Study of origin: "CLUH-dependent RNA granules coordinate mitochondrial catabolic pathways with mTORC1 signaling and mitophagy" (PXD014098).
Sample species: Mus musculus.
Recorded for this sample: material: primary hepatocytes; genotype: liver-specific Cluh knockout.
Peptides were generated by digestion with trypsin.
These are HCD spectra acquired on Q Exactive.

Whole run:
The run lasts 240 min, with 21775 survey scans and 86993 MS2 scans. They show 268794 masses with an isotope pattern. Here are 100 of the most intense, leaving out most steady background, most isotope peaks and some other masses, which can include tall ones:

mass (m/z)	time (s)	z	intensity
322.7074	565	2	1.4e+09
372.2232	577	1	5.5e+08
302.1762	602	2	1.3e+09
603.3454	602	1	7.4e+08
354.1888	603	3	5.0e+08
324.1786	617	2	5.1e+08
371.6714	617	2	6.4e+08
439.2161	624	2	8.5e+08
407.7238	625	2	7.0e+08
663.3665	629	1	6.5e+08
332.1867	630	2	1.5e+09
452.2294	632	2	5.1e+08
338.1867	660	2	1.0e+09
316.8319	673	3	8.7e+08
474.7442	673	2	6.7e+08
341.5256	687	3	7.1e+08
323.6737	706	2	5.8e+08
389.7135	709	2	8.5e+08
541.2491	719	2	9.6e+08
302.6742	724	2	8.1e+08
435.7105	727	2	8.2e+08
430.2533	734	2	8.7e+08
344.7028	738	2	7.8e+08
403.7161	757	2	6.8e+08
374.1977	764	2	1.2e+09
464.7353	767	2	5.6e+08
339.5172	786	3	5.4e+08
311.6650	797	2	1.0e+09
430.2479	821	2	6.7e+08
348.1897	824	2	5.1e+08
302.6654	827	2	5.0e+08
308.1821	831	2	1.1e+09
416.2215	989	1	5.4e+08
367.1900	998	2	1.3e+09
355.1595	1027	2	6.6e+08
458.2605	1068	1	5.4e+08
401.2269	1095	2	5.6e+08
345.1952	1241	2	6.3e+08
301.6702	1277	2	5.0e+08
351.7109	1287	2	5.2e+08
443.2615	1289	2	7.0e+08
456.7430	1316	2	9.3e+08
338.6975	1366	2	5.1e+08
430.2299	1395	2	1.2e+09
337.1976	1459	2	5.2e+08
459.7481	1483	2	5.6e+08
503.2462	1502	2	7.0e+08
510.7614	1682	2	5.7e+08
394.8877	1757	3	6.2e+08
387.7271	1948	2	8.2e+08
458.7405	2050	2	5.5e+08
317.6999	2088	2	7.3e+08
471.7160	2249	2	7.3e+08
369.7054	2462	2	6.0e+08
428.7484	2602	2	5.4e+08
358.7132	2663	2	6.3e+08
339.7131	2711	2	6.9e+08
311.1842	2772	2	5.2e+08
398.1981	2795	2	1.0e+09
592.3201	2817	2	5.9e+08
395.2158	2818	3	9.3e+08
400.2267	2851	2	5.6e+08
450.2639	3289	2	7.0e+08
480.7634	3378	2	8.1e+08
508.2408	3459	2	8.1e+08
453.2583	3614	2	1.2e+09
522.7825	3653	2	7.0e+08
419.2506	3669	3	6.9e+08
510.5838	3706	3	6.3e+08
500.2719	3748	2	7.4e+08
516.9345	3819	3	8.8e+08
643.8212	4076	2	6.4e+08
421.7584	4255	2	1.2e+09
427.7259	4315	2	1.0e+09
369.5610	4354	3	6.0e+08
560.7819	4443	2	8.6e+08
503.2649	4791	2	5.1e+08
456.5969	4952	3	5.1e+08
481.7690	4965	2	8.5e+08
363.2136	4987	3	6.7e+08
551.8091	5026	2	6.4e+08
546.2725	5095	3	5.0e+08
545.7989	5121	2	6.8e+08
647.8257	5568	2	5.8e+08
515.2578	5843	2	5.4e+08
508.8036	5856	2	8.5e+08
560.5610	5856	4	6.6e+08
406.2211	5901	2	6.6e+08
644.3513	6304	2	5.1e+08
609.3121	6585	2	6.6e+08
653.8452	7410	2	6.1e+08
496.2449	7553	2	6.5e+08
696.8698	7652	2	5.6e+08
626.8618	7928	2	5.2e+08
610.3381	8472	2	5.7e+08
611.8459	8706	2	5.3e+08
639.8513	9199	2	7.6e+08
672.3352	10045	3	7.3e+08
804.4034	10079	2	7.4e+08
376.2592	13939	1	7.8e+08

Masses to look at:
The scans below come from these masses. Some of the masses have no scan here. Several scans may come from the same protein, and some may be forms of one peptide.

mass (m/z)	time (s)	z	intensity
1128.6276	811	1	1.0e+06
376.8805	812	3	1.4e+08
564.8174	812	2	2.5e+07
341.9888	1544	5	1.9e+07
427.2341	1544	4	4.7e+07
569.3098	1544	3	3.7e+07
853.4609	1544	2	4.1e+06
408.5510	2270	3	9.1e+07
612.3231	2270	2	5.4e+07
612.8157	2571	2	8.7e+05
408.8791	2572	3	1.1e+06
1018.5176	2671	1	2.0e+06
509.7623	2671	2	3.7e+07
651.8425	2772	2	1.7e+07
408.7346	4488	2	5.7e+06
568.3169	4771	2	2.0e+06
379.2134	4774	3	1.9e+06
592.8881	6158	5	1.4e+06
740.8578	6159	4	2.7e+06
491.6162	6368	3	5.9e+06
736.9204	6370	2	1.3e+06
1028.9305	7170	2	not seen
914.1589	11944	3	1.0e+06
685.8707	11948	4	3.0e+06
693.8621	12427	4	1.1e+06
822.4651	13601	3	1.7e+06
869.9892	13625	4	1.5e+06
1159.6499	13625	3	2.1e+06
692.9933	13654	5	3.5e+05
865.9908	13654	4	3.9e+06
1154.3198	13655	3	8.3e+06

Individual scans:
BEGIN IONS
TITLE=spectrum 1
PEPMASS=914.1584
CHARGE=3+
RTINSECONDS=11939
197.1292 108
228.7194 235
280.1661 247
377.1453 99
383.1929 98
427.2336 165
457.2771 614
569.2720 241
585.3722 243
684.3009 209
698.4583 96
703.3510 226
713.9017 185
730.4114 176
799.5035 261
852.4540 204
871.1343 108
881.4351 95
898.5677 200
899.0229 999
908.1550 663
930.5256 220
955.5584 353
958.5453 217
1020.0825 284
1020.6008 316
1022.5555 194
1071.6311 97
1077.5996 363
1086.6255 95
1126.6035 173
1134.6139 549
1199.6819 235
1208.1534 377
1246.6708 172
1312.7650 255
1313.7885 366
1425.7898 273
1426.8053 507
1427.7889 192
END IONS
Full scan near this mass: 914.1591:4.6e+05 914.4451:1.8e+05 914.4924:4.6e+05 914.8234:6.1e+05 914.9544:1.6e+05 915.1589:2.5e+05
Peptide: EPVFNDELPARILC[Carbamidomethyl]GMVTIKPNVK
Probability: 99%
Source protein: Flavin-containing monooxygenase 3 (Fmo3, P97501)
Peak assignments:
| m/z | ion |
|---|---|
| 457.2771 | y4 |
| 585.3722 | y5 |
| 698.4583 | y6 |
| 799.5035 | y7 |
| 898.5677 | y8 |
| 1086.6255 | y10 |
| 1246.6708 | y11 |
| 899.0229 | y16(2+) |
| 955.5584 | y17(2+) |
| 1020.0825 | y18(2+) |
| 1077.5996 | y19(2+) |
| 1134.6139 | y20(2+) |
| 1208.1534 | y21(2+) |
| 569.2720 | b5-H2O |
| 684.3009 | b6-H2O |
| 908.1550 | parent-H2O(3+) |
| 197.1292 | internal PV |
| 377.1453 | internal FND |

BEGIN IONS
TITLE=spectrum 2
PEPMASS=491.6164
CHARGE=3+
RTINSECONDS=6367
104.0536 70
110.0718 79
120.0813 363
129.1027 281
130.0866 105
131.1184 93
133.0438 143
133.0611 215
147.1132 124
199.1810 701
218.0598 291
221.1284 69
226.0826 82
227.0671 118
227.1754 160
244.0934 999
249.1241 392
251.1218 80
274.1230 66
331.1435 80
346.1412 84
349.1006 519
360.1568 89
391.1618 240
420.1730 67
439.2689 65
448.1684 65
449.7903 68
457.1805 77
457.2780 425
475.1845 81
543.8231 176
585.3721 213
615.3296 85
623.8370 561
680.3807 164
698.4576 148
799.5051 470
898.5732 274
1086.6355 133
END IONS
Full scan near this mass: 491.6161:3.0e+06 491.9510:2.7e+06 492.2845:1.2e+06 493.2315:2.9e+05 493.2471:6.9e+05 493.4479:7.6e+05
Compared with scan 1, the neutral mass is about 1267.63 Da lighter. Recurring here: scan 1's y4, y5, y6, y7, y8 and y10.
Peptide: ILC[Carbamidomethyl]GMVTIKPNVK
Probability: 99%
Source protein: Flavin-containing monooxygenase 3 (Fmo3, P97501)
Peak assignments:
| m/z | ion |
|---|---|
| 147.1132 | y1 |
| 457.2780 | y4 |
| 585.3721 | y5 |
| 698.4576 | y6 |
| 799.5051 | y7 |
| 898.5732 | y8 |
| 449.7903 | y8(2+) |
| 1086.6355 | y10 |
| 543.8231 | y10(2+) |
| 623.8370 | y11(2+) |
| 680.3807 | y12(2+) |
| 227.1754 | b2 |
| 129.1027 | y1-H2O |
| 130.0866 | y1-NH3 |
| 439.2689 | y4-H2O |
| 615.3296 | y11-NH3(2+) |
| 199.1810 | a2 |
| 218.0598 | internal C[Carbamidomethyl]G |
| 274.1230 | internal LC[Carbamidomethyl] |
| 331.1435 | internal LC[Carbamidomethyl]G |
| 349.1006 | internal C[Carbamidomethyl]GM |
| 448.1684 | internal C[Carbamidomethyl]GMV |
| 104.0536 | imm M |
| 133.0438 | imm C(cam) |

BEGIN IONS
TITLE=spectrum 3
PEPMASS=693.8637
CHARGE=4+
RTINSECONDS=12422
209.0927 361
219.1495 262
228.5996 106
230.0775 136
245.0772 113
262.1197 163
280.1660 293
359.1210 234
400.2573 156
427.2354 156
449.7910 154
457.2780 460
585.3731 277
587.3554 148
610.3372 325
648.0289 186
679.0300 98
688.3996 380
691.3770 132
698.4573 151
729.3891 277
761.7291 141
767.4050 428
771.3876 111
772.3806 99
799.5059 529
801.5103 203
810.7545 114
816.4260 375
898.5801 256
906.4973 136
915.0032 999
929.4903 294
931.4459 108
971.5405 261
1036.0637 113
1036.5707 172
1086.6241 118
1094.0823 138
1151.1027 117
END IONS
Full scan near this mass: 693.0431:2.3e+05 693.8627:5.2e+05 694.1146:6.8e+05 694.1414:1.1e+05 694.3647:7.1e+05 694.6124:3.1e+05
Peptide: unassigned

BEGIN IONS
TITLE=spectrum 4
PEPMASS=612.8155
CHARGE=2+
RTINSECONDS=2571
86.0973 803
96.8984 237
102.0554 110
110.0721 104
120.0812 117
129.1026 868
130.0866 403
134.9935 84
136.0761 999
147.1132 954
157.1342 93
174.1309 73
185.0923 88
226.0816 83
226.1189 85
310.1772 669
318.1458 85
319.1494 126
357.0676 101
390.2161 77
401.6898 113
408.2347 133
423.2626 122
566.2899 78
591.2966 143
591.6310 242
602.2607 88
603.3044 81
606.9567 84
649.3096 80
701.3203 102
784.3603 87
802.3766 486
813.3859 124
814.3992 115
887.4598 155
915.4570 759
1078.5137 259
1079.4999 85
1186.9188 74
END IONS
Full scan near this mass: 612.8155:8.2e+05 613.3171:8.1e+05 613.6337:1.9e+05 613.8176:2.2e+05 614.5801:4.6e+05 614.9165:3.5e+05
Peptide: SRN[Deamidated]NEVTLYK
Probability: 65%
Also possible: SRNN[Deamidated]EVTLYK (30%)
Source protein: Flavin-containing monooxygenase 3 (Fmo3, P97501)
Peak assignments, taking the likeliest candidate:
| m/z | ion |
|---|---|
| 147.1132 | y1 |
| 310.1772 | y2 |
| 423.2626 | y3 |
| 602.2607 | b5 |
| 701.3203 | b6 |
| 802.3766 | b7 |
| 401.6898 | b7(2+) |
| 915.4570 | b8 |
| 1078.5137 | b9 |
| 129.1026 | y1-H2O |
| 130.0866 | y1-NH3 |
| 784.3603 | b7-H2O |
| 887.4598 | a8 |
| 86.0973 | imm L/I |
| 102.0554 | imm E |
| 136.0761 | imm Y |

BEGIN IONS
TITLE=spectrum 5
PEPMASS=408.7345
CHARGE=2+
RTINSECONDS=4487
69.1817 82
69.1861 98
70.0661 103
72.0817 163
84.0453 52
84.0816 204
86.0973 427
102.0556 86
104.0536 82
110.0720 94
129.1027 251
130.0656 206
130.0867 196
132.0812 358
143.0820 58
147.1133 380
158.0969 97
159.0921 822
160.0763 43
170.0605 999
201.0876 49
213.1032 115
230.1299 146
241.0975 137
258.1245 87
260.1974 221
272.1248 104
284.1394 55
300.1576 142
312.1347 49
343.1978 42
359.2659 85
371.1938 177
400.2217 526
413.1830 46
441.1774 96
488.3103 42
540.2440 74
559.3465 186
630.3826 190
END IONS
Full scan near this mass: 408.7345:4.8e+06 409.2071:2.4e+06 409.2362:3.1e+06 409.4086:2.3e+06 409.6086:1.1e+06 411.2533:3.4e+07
Peptide: WAAQ[Deamidated]VIK
Probability: 99%
Source protein: Flavin-containing monooxygenase 3 (Fmo3, P97501)
Peak assignments:
| m/z | ion |
|---|---|
| 147.1133 | y1 |
| 260.1974 | y2 |
| 359.2659 | y3 |
| 488.3103 | y4 |
| 559.3465 | y5 |
| 630.3826 | y6 |
| 258.1245 | b2 |
| 129.1027 | y1-H2O |
| 130.0867 | y1-NH3 |
| 441.1774 | b4-NH3 |
| 540.2440 | b5-NH3 |
| 230.1299 | a2 |
| 400.2217 | parent-NH3(2+) |
| 143.0820 | internal AA |
| 201.0876 | internal AQ[Deamidated] |
| 272.1248 | internal AAQ[Deamidated] |
| 300.1576 | internal AQ[Deamidated]V |
| 371.1938 | internal AAQ[Deamidated]V |
| 72.0817 | imm V |
| 84.0816 | imm K-NH3 |
| 86.0973 | imm L/I |
| 159.0921 | imm W |

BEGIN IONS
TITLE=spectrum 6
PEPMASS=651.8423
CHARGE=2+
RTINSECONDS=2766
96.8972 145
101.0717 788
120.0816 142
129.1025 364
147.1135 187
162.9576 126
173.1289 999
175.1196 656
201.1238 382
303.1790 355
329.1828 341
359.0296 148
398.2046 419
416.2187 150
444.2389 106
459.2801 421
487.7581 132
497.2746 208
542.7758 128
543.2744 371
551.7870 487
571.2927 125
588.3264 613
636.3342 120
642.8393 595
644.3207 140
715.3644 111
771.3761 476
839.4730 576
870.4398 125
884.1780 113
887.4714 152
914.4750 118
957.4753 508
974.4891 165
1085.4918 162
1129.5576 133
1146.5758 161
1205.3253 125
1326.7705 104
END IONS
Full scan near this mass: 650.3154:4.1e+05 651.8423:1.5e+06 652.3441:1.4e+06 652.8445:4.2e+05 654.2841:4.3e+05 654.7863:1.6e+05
Peptide: SLQSVAEERAGR
Probability: 99%
Source protein: Large ribosomal subunit protein eL15 (Rpl15, Q9CZM2)
Peak assignments:
| m/z | ion |
|---|---|
| 175.1196 | y1 |
| 303.1790 | y3 |
| 459.2801 | y4 |
| 588.3264 | y5 |
| 887.4714 | y8 |
| 444.2389 | y8(2+) |
| 487.7581 | y9(2+) |
| 551.7870 | y10(2+) |
| 201.1238 | b2 |
| 329.1828 | b3 |
| 416.2187 | b4 |
| 715.3644 | b7 |
| 571.2927 | y5-NH3 |
| 771.3761 | y7-NH3 |
| 870.4398 | y8-NH3 |
| 957.4753 | y9-NH3 |
| 542.7758 | y10-H2O(2+) |
| 543.2744 | y10-NH3(2+) |
| 398.2046 | b4-H2O |
| 497.2746 | b5-H2O |
| 173.1289 | a2 |
| 642.8393 | parent-H2O(2+) |
| 101.0717 | imm Q |

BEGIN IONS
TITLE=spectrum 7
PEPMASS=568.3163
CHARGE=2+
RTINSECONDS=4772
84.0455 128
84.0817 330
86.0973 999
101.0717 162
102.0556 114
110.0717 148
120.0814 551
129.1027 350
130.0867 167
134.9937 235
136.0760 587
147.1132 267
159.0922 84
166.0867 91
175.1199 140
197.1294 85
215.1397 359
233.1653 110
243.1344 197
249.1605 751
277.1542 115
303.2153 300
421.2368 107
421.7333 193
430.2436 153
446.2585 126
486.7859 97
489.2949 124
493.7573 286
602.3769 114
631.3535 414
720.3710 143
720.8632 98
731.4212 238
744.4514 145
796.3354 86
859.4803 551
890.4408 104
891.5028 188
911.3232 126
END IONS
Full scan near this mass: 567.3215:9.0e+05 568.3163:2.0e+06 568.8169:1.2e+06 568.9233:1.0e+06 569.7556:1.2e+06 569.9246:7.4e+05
Peptide: YIQELWRK
Probability: 99%
Source protein: Large ribosomal subunit protein eL15 (Rpl15, Q9CZM2)
Peak assignments:
| m/z | ion |
|---|---|
| 147.1132 | y1 |
| 303.2153 | y2 |
| 489.2949 | y3 |
| 602.3769 | y4 |
| 731.4212 | y5 |
| 859.4803 | y6 |
| 430.2436 | y6(2+) |
| 486.7859 | y7(2+) |
| 277.1542 | b2 |
| 129.1027 | y1-H2O |
| 130.0867 | y1-NH3 |
| 421.2368 | y6-H2O(2+) |
| 421.7333 | y6-NH3(2+) |
| 249.1605 | a2 |
| 215.1397 | internal EL-CO |
| 243.1344 | internal EL |
| 84.0455 | imm E-H2O |
| 84.0817 | imm K-NH3 |
| 86.0973 | imm L/I |
| 101.0717 | imm Q |
| 102.0556 | imm E |
| 136.0760 | imm Y |
| 159.0922 | imm W |

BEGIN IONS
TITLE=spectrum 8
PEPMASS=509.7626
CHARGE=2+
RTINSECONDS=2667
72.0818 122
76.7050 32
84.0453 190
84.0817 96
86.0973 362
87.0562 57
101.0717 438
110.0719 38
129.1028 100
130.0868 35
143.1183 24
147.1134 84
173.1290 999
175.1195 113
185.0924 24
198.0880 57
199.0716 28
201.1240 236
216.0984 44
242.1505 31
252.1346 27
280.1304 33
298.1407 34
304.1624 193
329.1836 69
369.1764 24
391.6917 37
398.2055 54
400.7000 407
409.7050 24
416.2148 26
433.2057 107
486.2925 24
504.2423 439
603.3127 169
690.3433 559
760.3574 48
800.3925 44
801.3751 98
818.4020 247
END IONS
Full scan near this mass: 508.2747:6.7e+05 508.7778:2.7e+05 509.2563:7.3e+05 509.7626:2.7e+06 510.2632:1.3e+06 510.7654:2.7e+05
Relative to scan 6, this peptide measures about 284.16 Da lighter. The peaks in common include that scan's b2, b3, b4 and y1. Shifted by that mass, divided by the ion's charge: that scan's y5 to 304.1624 (y2 here), y8 to 603.3127 (y5 here), y10(2+) to 409.7050 (y7(2+) here).
Peptide: SLQSVAEER
Probability: 99%
Source protein: Large ribosomal subunit protein eL15 (Rpl15, Q9CZM2)
Peak assignments:
| m/z | ion |
|---|---|
| 175.1195 | y1 |
| 304.1624 | y2 |
| 433.2057 | y3 |
| 504.2423 | y4 |
| 603.3127 | y5 |
| 690.3433 | y6 |
| 818.4020 | y7 |
| 409.7050 | y7(2+) |
| 201.1240 | b2 |
| 329.1836 | b3 |
| 416.2148 | b4 |
| 800.3925 | y7-H2O |
| 801.3751 | y7-NH3 |
| 400.7000 | y7-H2O(2+) |
| 398.2055 | b4-H2O |
| 173.1290 | a2 |
| 198.0880 | internal QS-H2O |
| 216.0984 | internal QS |
| 242.1505 | internal LQ |
| 72.0818 | imm V |
| 84.0453 | imm E-H2O |
| 86.0973 | imm L/I |
| 101.0717 | imm Q |

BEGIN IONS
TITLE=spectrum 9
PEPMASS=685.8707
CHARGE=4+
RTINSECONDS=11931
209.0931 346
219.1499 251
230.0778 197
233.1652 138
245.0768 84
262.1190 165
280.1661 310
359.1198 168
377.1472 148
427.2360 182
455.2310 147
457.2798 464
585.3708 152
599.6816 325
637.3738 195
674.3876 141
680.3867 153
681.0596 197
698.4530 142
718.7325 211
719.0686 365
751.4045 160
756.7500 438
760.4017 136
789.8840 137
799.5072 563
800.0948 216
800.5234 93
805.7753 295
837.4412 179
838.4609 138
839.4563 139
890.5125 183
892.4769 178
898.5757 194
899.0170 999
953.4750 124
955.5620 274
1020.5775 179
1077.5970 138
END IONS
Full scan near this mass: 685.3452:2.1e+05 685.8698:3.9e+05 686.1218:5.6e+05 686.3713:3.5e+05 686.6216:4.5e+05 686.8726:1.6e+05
Same neutral mass as scan 1, in a different charge state and at about the same time. Recurring here: scan 1's y4, y5, y6, y7, y8, y16(2+), y17(2+) and y19(2+).
Peptide: EPVFNDELPARILC[Carbamidomethyl]GMVTIKPNVK
Probability: 90%
Source protein: Flavin-containing monooxygenase 3 (Fmo3, P97501)
Peak assignments:
| m/z | ion |
|---|---|
| 457.2798 | y4 |
| 585.3708 | y5 |
| 698.4530 | y6 |
| 799.5072 | y7 |
| 898.5757 | y8 |
| 680.3867 | y12(2+) |
| 899.0170 | y16(2+) |
| 599.6816 | y16(3+) |
| 955.5620 | y17(2+) |
| 637.3738 | y17(3+) |
| 1077.5970 | y19(2+) |
| 718.7325 | y19(3+) |
| 756.7500 | y20(3+) |
| 805.7753 | y21(3+) |
| 890.5125 | y16-NH3(2+) |
| 209.0931 | b2-H2O |
| 455.2310 | b4-H2O |
| 230.0778 | internal ND |
| 245.0768 | internal DE |
| 262.1190 | internal FN |
| 359.1198 | internal NDE |
| 377.1472 | internal FND |
| 719.0686 | y19(3+) iso1 |

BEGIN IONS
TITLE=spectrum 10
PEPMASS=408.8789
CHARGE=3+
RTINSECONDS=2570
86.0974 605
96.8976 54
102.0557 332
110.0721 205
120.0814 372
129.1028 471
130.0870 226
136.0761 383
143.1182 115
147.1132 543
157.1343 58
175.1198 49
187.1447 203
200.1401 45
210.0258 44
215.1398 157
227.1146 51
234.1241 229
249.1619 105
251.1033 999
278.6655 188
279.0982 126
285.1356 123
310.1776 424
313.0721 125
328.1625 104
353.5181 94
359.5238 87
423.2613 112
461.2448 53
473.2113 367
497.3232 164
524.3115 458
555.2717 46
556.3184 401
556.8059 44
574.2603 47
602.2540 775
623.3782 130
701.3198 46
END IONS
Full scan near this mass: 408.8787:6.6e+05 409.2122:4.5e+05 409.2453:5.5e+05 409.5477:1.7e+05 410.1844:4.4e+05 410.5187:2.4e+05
Peptide: SRNN[Deamidated]EVTLYK
Probability: 60%
Also possible: SRN[Deamidated]NEVTLYK (35%)
Source protein: Flavin-containing monooxygenase 3 (Fmo3, P97501)
Peak assignments, taking the likeliest candidate:
| m/z | ion |
|---|---|
| 147.1132 | y1 |
| 310.1776 | y2 |
| 423.2613 | y3 |
| 524.3115 | y4 |
| 623.3782 | y5 |
| 473.2113 | b4 |
| 602.2540 | b5 |
| 701.3198 | b6 |
| 129.1028 | y1-H2O |
| 130.0870 | y1-NH3 |
| 227.1146 | b2-NH3 |
| 574.2603 | a5 |
| 187.1447 | internal TL-CO |
| 215.1398 | internal TL |
| 86.0974 | imm L/I |
| 102.0557 | imm E |
| 136.0761 | imm Y |

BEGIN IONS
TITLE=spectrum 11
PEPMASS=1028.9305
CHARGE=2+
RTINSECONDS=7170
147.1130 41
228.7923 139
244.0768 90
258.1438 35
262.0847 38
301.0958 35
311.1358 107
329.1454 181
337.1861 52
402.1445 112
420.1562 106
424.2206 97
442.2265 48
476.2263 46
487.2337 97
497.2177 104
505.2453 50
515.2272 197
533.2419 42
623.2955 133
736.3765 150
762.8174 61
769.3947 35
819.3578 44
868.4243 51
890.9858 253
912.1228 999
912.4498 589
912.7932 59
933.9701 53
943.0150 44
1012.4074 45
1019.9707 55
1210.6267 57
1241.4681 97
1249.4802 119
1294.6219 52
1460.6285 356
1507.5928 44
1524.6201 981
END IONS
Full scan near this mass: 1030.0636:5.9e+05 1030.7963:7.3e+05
Peptide: GTC[Carbamidomethyl]TLPSVNDMM[Oxidation]DDIDEK
Probability: 45%
Also possible: GTC[Carbamidomethyl]TLPSVNDM[Oxidation]MDDIDEK (45%)
Source protein: Flavin-containing monooxygenase 3 (Fmo3, P97501)
Peak assignments, taking the likeliest candidate:
| m/z | ion |
|---|---|
| 147.1130 | y1 |
| 1012.4074 | y8 |
| 1241.4681 | y10 |
| 1524.6201 | y13 |
| 762.8174 | y13(2+) |
| 819.3578 | y14(2+) |
| 420.1562 | b4 |
| 533.2419 | b5 |
| 258.1438 | y2-H2O |
| 487.2337 | y4-NH3 |
| 1460.6285 | y13-CH4SO |
| 1507.5928 | y13-NH3 |
| 301.0958 | b3-H2O |
| 402.1445 | b4-H2O |
| 515.2272 | b5-H2O |
| 505.2453 | a5 |
| 329.1454 | internal VND |

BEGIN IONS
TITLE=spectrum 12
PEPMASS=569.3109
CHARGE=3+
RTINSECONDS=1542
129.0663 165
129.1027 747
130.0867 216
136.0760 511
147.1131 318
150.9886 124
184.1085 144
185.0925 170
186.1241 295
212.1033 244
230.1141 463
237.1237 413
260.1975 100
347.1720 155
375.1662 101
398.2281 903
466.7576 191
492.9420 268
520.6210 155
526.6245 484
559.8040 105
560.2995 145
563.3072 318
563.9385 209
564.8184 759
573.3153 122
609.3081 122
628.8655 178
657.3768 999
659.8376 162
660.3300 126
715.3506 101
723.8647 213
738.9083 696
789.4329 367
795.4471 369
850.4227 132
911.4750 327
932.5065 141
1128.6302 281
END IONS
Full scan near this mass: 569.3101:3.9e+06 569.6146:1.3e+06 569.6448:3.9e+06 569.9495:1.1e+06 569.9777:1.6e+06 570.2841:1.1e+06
Peptide: GATYGKPVHHGVNQLK
Probability: 99%
Source protein: Large ribosomal subunit protein eL15 (Rpl15, Q9CZM2)
Peak assignments:
| m/z | ion |
|---|---|
| 147.1131 | y1 |
| 260.1975 | y2 |
| 795.4471 | y7 |
| 398.2281 | y7(2+) |
| 932.5065 | y8 |
| 466.7576 | y8(2+) |
| 1128.6302 | y10 |
| 564.8184 | y10(2+) |
| 628.8655 | y11(2+) |
| 657.3768 | y12(2+) |
| 738.9083 | y13(2+) |
| 492.9420 | y13(3+) |
| 789.4329 | y14(2+) |
| 526.6245 | y14(3+) |
| 129.0663 | b2 |
| 230.1141 | b3 |
| 911.4750 | b9 |
| 659.8376 | b13(2+) |
| 723.8647 | b14(2+) |
| 129.1027 | y1-H2O |
| 130.0867 | y1-NH3 |
| 212.1033 | b3-H2O |
| 375.1662 | b4-H2O |
| 715.3506 | b14-NH3(2+) |
| 563.3072 | parent-H2O(3+) |
| 186.1241 | internal GK |
| 136.0760 | imm Y |

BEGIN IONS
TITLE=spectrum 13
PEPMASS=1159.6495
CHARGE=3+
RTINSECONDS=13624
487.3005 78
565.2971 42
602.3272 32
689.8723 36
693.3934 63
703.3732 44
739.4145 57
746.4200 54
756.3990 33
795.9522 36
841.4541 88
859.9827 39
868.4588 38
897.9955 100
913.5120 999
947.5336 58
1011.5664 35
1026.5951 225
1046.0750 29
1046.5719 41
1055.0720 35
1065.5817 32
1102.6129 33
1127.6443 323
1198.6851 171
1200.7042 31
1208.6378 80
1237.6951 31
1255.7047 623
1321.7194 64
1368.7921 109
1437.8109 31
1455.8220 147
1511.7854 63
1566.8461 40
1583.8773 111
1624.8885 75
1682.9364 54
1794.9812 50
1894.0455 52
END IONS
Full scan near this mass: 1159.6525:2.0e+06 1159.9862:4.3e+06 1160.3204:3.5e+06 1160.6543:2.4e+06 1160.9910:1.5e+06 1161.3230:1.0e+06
Peptide: GVFPPQLEKPTM[Oxidation]AVIGLVQSLGATIPITDLQAR
Probability: 99%
Source protein: Flavin-containing monooxygenase 3 (Fmo3, P97501)
Peak assignments:
| m/z | ion |
|---|---|
| 487.3005 | y4 |
| 602.3272 | y5 |
| 703.3732 | y6 |
| 913.5120 | y8 |
| 1026.5951 | y9 |
| 1127.6443 | y10 |
| 1198.6851 | y11 |
| 1255.7047 | y12 |
| 1368.7921 | y13 |
| 1455.8220 | y14 |
| 1583.8773 | y15 |
| 1682.9364 | y16 |
| 739.4145 | b7 |
| 868.4588 | b8 |
| 1511.7854 | b14 |
| 756.3990 | b14(2+) |
| 1624.8885 | b15 |
| 841.4541 | b16(2+) |
| 1794.9812 | b17 |
| 897.9955 | b17(2+) |
| 1894.0455 | b18 |
| 947.5336 | b18(2+) |
| 1011.5664 | b19(2+) |
| 1055.0720 | b20(2+) |
| 1237.6951 | y12-H2O |
| 1437.8109 | y14-H2O |
| 1566.8461 | y15-NH3 |
| 1046.0750 | b20-H2O(2+) |
| 1046.5719 | b20-NH3(2+) |
| 1102.6129 | b21-H2O(2+) |
| 565.2971 | internal PPQLE |
| 693.3934 | internal PPQLEK |

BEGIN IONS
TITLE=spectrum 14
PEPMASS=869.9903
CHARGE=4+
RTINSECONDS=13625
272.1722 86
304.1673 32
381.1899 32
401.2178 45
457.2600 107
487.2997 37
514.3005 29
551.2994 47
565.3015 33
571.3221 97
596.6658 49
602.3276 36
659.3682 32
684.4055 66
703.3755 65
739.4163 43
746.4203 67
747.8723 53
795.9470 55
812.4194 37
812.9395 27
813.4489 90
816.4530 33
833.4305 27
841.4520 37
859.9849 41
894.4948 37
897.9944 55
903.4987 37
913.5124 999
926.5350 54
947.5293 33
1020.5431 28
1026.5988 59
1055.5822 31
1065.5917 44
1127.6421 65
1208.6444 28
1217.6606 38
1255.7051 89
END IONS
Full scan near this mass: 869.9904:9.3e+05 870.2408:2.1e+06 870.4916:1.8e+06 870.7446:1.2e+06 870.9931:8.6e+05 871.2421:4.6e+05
Same neutral mass as scan 13, at another charge and at about the same time. The peaks in common include that scan's b18(2+), y4, y5, y6, y8, y9, y10 and y12.
Peptide: GVFPPQLEKPTM[Oxidation]AVIGLVQSLGATIPITDLQAR
Probability: 90%
Source protein: Flavin-containing monooxygenase 3 (Fmo3, P97501)
Peak assignments:
| m/z | ion |
|---|---|
| 487.2997 | y4 |
| 602.3276 | y5 |
| 703.3755 | y6 |
| 816.4530 | y7 |
| 913.5124 | y8 |
| 457.2600 | y8(2+) |
| 1026.5988 | y9 |
| 1127.6421 | y10 |
| 1255.7051 | y12 |
| 304.1673 | b3 |
| 401.2178 | b4 |
| 739.4163 | b7 |
| 812.9395 | b15(2+) |
| 841.4520 | b16(2+) |
| 897.9944 | b17(2+) |
| 947.5293 | b18(2+) |
| 1217.6606 | b24-NH3(2+) |
| 565.3015 | internal PPQLE |

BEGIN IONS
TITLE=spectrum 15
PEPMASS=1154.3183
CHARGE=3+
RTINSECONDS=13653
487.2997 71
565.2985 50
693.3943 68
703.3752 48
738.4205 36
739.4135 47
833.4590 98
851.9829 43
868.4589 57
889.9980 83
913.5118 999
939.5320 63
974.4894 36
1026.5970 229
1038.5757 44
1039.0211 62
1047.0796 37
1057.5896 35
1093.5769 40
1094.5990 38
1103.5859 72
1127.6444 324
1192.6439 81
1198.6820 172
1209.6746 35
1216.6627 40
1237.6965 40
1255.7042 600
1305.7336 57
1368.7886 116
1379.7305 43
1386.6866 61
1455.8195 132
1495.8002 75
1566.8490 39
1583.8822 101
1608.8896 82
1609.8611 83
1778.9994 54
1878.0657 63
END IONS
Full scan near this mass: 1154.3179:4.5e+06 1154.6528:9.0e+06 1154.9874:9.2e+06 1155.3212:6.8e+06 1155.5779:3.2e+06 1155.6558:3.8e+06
Relative to scan 13, the neutral mass is about 15.99 Da lighter. Recurring here: that scan's y8, y9, y10, y11, y12, y13, y14 and y15. Shifted by that mass, divided by the ion's charge: scan 13's b14 to 1495.8002, b15 to 1608.8896, b16(2+) to 833.4590, b17 to 1778.9994, b17(2+) to 889.9980.
Peptide: GVFPPQLEKPTMAVIGLVQSLGATIPITDLQAR
Probability: 99%
Source protein: Flavin-containing monooxygenase 3 (Fmo3, P97501)
Peak assignments:
| m/z | ion |
|---|---|
| 487.2997 | y4 |
| 703.3752 | y6 |
| 913.5118 | y8 |
| 1026.5970 | y9 |
| 1127.6444 | y10 |
| 1198.6820 | y11 |
| 1255.7042 | y12 |
| 1368.7886 | y13 |
| 1455.8195 | y14 |
| 1583.8822 | y15 |
| 739.4135 | b7 |
| 868.4589 | b8 |
| 1495.8002 | b14 |
| 1608.8896 | b15 |
| 833.4590 | b16(2+) |
| 1778.9994 | b17 |
| 889.9980 | b17(2+) |
| 1878.0657 | b18 |
| 939.5320 | b18(2+) |
| 1047.0796 | b20(2+) |
| 1237.6965 | y12-H2O |
| 1566.8490 | y15-NH3 |
| 1038.5757 | b20-NH3(2+) |
| 565.2985 | internal PPQLE |
| 693.3943 | internal PPQLEK |

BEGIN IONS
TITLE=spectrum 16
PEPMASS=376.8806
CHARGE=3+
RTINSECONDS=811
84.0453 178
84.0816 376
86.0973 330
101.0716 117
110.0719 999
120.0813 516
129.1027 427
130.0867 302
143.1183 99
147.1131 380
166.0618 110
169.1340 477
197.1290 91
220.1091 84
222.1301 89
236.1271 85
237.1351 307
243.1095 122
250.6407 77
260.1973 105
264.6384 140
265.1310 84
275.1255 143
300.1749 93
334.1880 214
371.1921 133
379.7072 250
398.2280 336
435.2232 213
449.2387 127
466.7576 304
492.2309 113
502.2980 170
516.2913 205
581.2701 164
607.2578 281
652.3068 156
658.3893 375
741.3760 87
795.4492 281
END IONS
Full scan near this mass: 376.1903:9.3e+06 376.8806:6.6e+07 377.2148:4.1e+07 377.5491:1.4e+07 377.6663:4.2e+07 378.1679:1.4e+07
Relative to scan 12, this peptide measures about 577.29 Da lighter. Recurring here: that scan's y1, y2, y7, y7(2+) and y8(2+). Moved by the same mass, divided by the ion's charge: that scan's b9 to 334.1880 (b3 here), b13(2+) to 371.1921 (b7(2+) here), b14(2+) to 435.2232 (b8(2+) here).
Peptide: PVHHGVNQLK
Probability: 99%
Source protein: Large ribosomal subunit protein eL15 (Rpl15, Q9CZM2)
Peak assignments:
| m/z | ion |
|---|---|
| 147.1131 | y1 |
| 260.1973 | y2 |
| 502.2980 | y4 |
| 658.3893 | y6 |
| 795.4492 | y7 |
| 398.2280 | y7(2+) |
| 466.7576 | y8(2+) |
| 516.2913 | y9(2+) |
| 197.1290 | b2 |
| 334.1880 | b3 |
| 236.1271 | b4(2+) |
| 264.6384 | b5(2+) |
| 741.3760 | b7 |
| 371.1921 | b7(2+) |
| 435.2232 | b8(2+) |
| 129.1027 | y1-H2O |
| 130.0867 | y1-NH3 |
| 169.1340 | a2 |
| 237.1351 | internal VH |
| 243.1095 | internal NQ |
| 275.1255 | internal HH |
| 84.0453 | imm Q-NH3 |
| 84.0816 | imm K-NH3 |
| 86.0973 | imm L/I |
| 101.0716 | imm Q |
| 110.0719 | imm H |

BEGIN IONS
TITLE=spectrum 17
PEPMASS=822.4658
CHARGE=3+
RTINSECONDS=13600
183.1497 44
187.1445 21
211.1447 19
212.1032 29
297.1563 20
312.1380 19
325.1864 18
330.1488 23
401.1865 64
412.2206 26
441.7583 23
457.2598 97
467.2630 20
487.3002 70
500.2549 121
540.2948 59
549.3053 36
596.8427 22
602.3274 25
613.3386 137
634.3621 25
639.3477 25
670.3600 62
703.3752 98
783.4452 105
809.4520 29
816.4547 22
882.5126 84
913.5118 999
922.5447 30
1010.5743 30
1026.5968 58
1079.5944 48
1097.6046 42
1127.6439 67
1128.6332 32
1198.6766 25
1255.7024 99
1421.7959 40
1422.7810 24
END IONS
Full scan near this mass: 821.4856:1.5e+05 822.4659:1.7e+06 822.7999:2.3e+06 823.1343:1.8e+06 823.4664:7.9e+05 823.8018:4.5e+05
Relative to scan 15, this peptide measures about 995.56 Da lighter. Recurring here: that scan's y4, y6, y8, y9, y10, y11 and y12. Shifted by that mass: that scan's b14 to 500.2549 (b5 here), b15 to 613.3386 (b6 here), b17 to 783.4452 (b8 here), b18 to 882.5126 (b9 here).
Peptide: PTMAVIGLVQSLGATIPITDLQAR
Probability: 99%
Source protein: Flavin-containing monooxygenase 3 (Fmo3, P97501)
Peak assignments:
| m/z | ion |
|---|---|
| 487.3002 | y4 |
| 602.3274 | y5 |
| 703.3752 | y6 |
| 816.4547 | y7 |
| 913.5118 | y8 |
| 457.2598 | y8(2+) |
| 1026.5968 | y9 |
| 1127.6439 | y10 |
| 1198.6766 | y11 |
| 1255.7024 | y12 |
| 330.1488 | b3 |
| 401.1865 | b4 |
| 500.2549 | b5 |
| 613.3386 | b6 |
| 670.3600 | b7 |
| 783.4452 | b8 |
| 882.5126 | b9 |
| 1010.5743 | b10 |
| 1097.6046 | b11 |
| 312.1380 | b3-H2O |
| 1079.5944 | b11-H2O |
| 1421.7959 | b15-H2O |
| 1422.7810 | b15-NH3 |
| 183.1497 | internal IP-CO |
| 211.1447 | internal IP |

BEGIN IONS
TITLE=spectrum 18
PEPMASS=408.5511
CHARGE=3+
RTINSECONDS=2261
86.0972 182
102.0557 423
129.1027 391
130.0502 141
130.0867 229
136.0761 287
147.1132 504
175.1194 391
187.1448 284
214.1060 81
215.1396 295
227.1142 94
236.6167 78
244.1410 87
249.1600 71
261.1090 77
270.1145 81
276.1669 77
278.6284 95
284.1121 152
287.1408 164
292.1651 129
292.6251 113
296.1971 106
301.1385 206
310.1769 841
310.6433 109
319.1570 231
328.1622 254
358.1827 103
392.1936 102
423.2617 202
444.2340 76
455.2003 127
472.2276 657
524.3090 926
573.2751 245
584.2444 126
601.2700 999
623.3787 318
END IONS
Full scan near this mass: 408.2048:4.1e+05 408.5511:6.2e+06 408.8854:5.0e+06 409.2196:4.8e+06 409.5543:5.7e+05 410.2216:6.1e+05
Peptide: SRNNEVTLYK
Probability: 99%
Source protein: Flavin-containing monooxygenase 3 (Fmo3, P97501)
Peak assignments:
| m/z | ion |
|---|---|
| 147.1132 | y1 |
| 310.1769 | y2 |
| 423.2617 | y3 |
| 524.3090 | y4 |
| 623.3787 | y5 |
| 244.1410 | b2 |
| 358.1827 | b3 |
| 472.2276 | b4 |
| 236.6167 | b4(2+) |
| 601.2700 | b5 |
| 301.1385 | b5(2+) |
| 129.1027 | y1-H2O |
| 130.0867 | y1-NH3 |
| 292.1651 | y2-H2O |
| 227.1142 | b2-NH3 |
| 455.2003 | b4-NH3 |
| 584.2444 | b5-NH3 |
| 292.6251 | b5-NH3(2+) |
| 392.1936 | b7-H2O(2+) |
| 444.2340 | a4 |
| 573.2751 | a5 |
| 187.1448 | internal TL-CO |
| 215.1396 | internal TL |
| 86.0972 | imm L/I |
| 102.0557 | imm E |
| 136.0761 | imm Y |

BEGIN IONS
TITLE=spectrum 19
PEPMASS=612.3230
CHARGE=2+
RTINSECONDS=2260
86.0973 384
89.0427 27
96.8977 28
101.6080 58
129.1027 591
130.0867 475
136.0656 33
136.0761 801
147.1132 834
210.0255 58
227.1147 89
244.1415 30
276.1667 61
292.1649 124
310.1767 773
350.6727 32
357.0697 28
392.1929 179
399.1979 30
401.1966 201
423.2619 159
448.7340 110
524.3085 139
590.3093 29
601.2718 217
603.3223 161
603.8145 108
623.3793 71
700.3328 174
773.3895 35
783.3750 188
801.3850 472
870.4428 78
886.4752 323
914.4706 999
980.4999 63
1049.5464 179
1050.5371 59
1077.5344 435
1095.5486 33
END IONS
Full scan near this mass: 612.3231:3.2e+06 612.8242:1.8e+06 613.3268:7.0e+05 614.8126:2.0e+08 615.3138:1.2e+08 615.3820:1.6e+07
Same neutral mass as scan 18, in a different charge state and at about the same time. Shared peaks include scan 18's b2, b5, y1, y2, y3, y4 and y5.
Peptide: SRNNEVTLYK
Probability: 99%
Source protein: Flavin-containing monooxygenase 3 (Fmo3, P97501)
Peak assignments:
| m/z | ion |
|---|---|
| 147.1132 | y1 |
| 310.1767 | y2 |
| 423.2619 | y3 |
| 524.3085 | y4 |
| 623.3793 | y5 |
| 980.4999 | y8 |
| 244.1415 | b2 |
| 601.2718 | b5 |
| 700.3328 | b6 |
| 350.6727 | b6(2+) |
| 801.3850 | b7 |
| 401.1966 | b7(2+) |
| 914.4706 | b8 |
| 1077.5344 | b9 |
| 129.1027 | y1-H2O |
| 130.0867 | y1-NH3 |
| 292.1649 | y2-H2O |
| 227.1147 | b2-NH3 |
| 783.3750 | b7-H2O |
| 392.1929 | b7-H2O(2+) |
| 448.7340 | b8-H2O(2+) |
| 773.3895 | a7 |
| 886.4752 | a8 |
| 1049.5464 | a9 |
| 603.3223 | parent-H2O(2+) |
| 603.8145 | parent-NH3(2+) |
| 86.0973 | imm L/I |
| 136.0761 | imm Y |

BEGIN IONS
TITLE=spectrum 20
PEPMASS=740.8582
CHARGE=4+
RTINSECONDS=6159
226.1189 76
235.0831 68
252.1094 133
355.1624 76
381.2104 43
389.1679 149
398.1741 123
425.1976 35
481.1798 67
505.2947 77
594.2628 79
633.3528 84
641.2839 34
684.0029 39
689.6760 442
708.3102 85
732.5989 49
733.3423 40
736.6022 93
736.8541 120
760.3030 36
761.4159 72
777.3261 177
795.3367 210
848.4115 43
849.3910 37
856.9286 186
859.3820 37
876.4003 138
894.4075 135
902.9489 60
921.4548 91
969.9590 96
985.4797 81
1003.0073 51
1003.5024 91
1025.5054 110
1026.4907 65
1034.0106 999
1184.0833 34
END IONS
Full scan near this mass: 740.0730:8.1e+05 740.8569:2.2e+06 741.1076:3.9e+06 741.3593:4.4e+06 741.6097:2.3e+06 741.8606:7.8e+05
Peptide: NHNDLNSVPQEPYRFSETAQQAMRK
Probability: 99%
Source protein: Lysosomal alpha-glucosidase (Gaa, P70699)
Peak assignments:
| m/z | ion |
|---|---|
| 505.2947 | y4 |
| 633.3528 | y5 |
| 761.4159 | y6 |
| 381.2104 | y6(2+) |
| 856.9286 | y14(2+) |
| 921.4548 | y15(2+) |
| 985.4797 | y16(2+) |
| 1034.0106 | y17(2+) |
| 689.6760 | y17(3+) |
| 1184.0833 | y20(2+) |
| 252.1094 | b2 |
| 481.1798 | b4 |
| 594.2628 | b5 |
| 708.3102 | b6 |
| 795.3367 | b7 |
| 398.1741 | b7(2+) |
| 894.4075 | b8 |
| 848.4115 | y14-NH3(2+) |
| 1025.5054 | y17-NH3(2+) |
| 235.0831 | b2-NH3 |
| 777.3261 | b7-H2O |
| 389.1679 | b7-H2O(2+) |
| 876.4003 | b8-H2O |
| 736.6022 | parent-NH3(4+) |
| 226.1189 | internal PQ |
| 355.1624 | internal PQE |
| 736.8541 | parent-NH3(4+) iso1 |

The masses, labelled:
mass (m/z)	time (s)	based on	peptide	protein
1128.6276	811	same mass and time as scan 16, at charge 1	PVHHGVNQLK	Rpl15
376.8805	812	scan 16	PVHHGVNQLK	Rpl15
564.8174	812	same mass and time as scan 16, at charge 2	PVHHGVNQLK	Rpl15
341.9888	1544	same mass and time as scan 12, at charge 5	GATYGKPVHHGVNQLK	Rpl15
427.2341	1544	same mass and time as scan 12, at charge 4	GATYGKPVHHGVNQLK	Rpl15
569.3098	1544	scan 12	GATYGKPVHHGVNQLK	Rpl15
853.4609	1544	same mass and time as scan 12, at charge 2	GATYGKPVHHGVNQLK	Rpl15
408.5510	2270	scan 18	SRNNEVTLYK	Fmo3
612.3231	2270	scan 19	SRNNEVTLYK	Fmo3
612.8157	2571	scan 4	SRN[Deamidated]NEVTLYK (site uncertain)	Fmo3
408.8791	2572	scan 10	SRNN[Deamidated]EVTLYK (site uncertain)	Fmo3
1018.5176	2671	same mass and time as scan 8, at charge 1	SLQSVAEER	Rpl15
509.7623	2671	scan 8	SLQSVAEER	Rpl15
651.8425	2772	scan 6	SLQSVAEERAGR	Rpl15
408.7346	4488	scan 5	WAAQ[Deamidated]VIK	Fmo3
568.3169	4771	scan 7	YIQELWRK	Rpl15
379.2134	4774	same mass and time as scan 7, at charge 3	YIQELWRK	Rpl15
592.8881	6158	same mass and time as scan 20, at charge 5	NHNDLNSVPQEPYRFSETAQQAMRK	Gaa
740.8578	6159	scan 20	NHNDLNSVPQEPYRFSETAQQAMRK	Gaa
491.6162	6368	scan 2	ILC[Carbamidomethyl]GMVTIKPNVK	Fmo3
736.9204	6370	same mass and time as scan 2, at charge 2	ILC[Carbamidomethyl]GMVTIKPNVK	Fmo3
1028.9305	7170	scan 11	GTC[Carbamidomethyl]TLPSVNDMM[Oxidation]DDIDEK (site uncertain)	Fmo3
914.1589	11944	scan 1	EPVFNDELPARILC[Carbamidomethyl]GMVTIKPNVK	Fmo3
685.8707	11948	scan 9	EPVFNDELPARILC[Carbamidomethyl]GMVTIKPNVK	Fmo3
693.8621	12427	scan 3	unassigned	-
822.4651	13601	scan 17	PTMAVIGLVQSLGATIPITDLQAR	Fmo3
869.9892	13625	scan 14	GVFPPQLEKPTM[Oxidation]AVIGLVQSLGATIPITDLQAR	Fmo3
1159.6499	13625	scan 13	GVFPPQLEKPTM[Oxidation]AVIGLVQSLGATIPITDLQAR	Fmo3
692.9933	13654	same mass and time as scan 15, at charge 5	GVFPPQLEKPTMAVIGLVQSLGATIPITDLQAR	Fmo3
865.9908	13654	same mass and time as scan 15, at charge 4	GVFPPQLEKPTMAVIGLVQSLGATIPITDLQAR	Fmo3
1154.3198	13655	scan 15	GVFPPQLEKPTMAVIGLVQSLGATIPITDLQAR	Fmo3

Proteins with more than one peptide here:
- Scans 1, 2, 4, 5, 9, 10, 11, 13, 14, 15, 17, 18 and 19: 7 peptides of Flavin-containing monooxygenase 3 (Fmo3, P97501). These scans cover residues 281-304 and 345-412 of its 534 residues.
- Scans 6, 7, 8, 12 and 16: 5 peptides of Large ribosomal subunit protein eL15 (Rpl15, Q9CZM2). These scans cover residues 6-13, 78-93 and 97-108 of its 204 residues.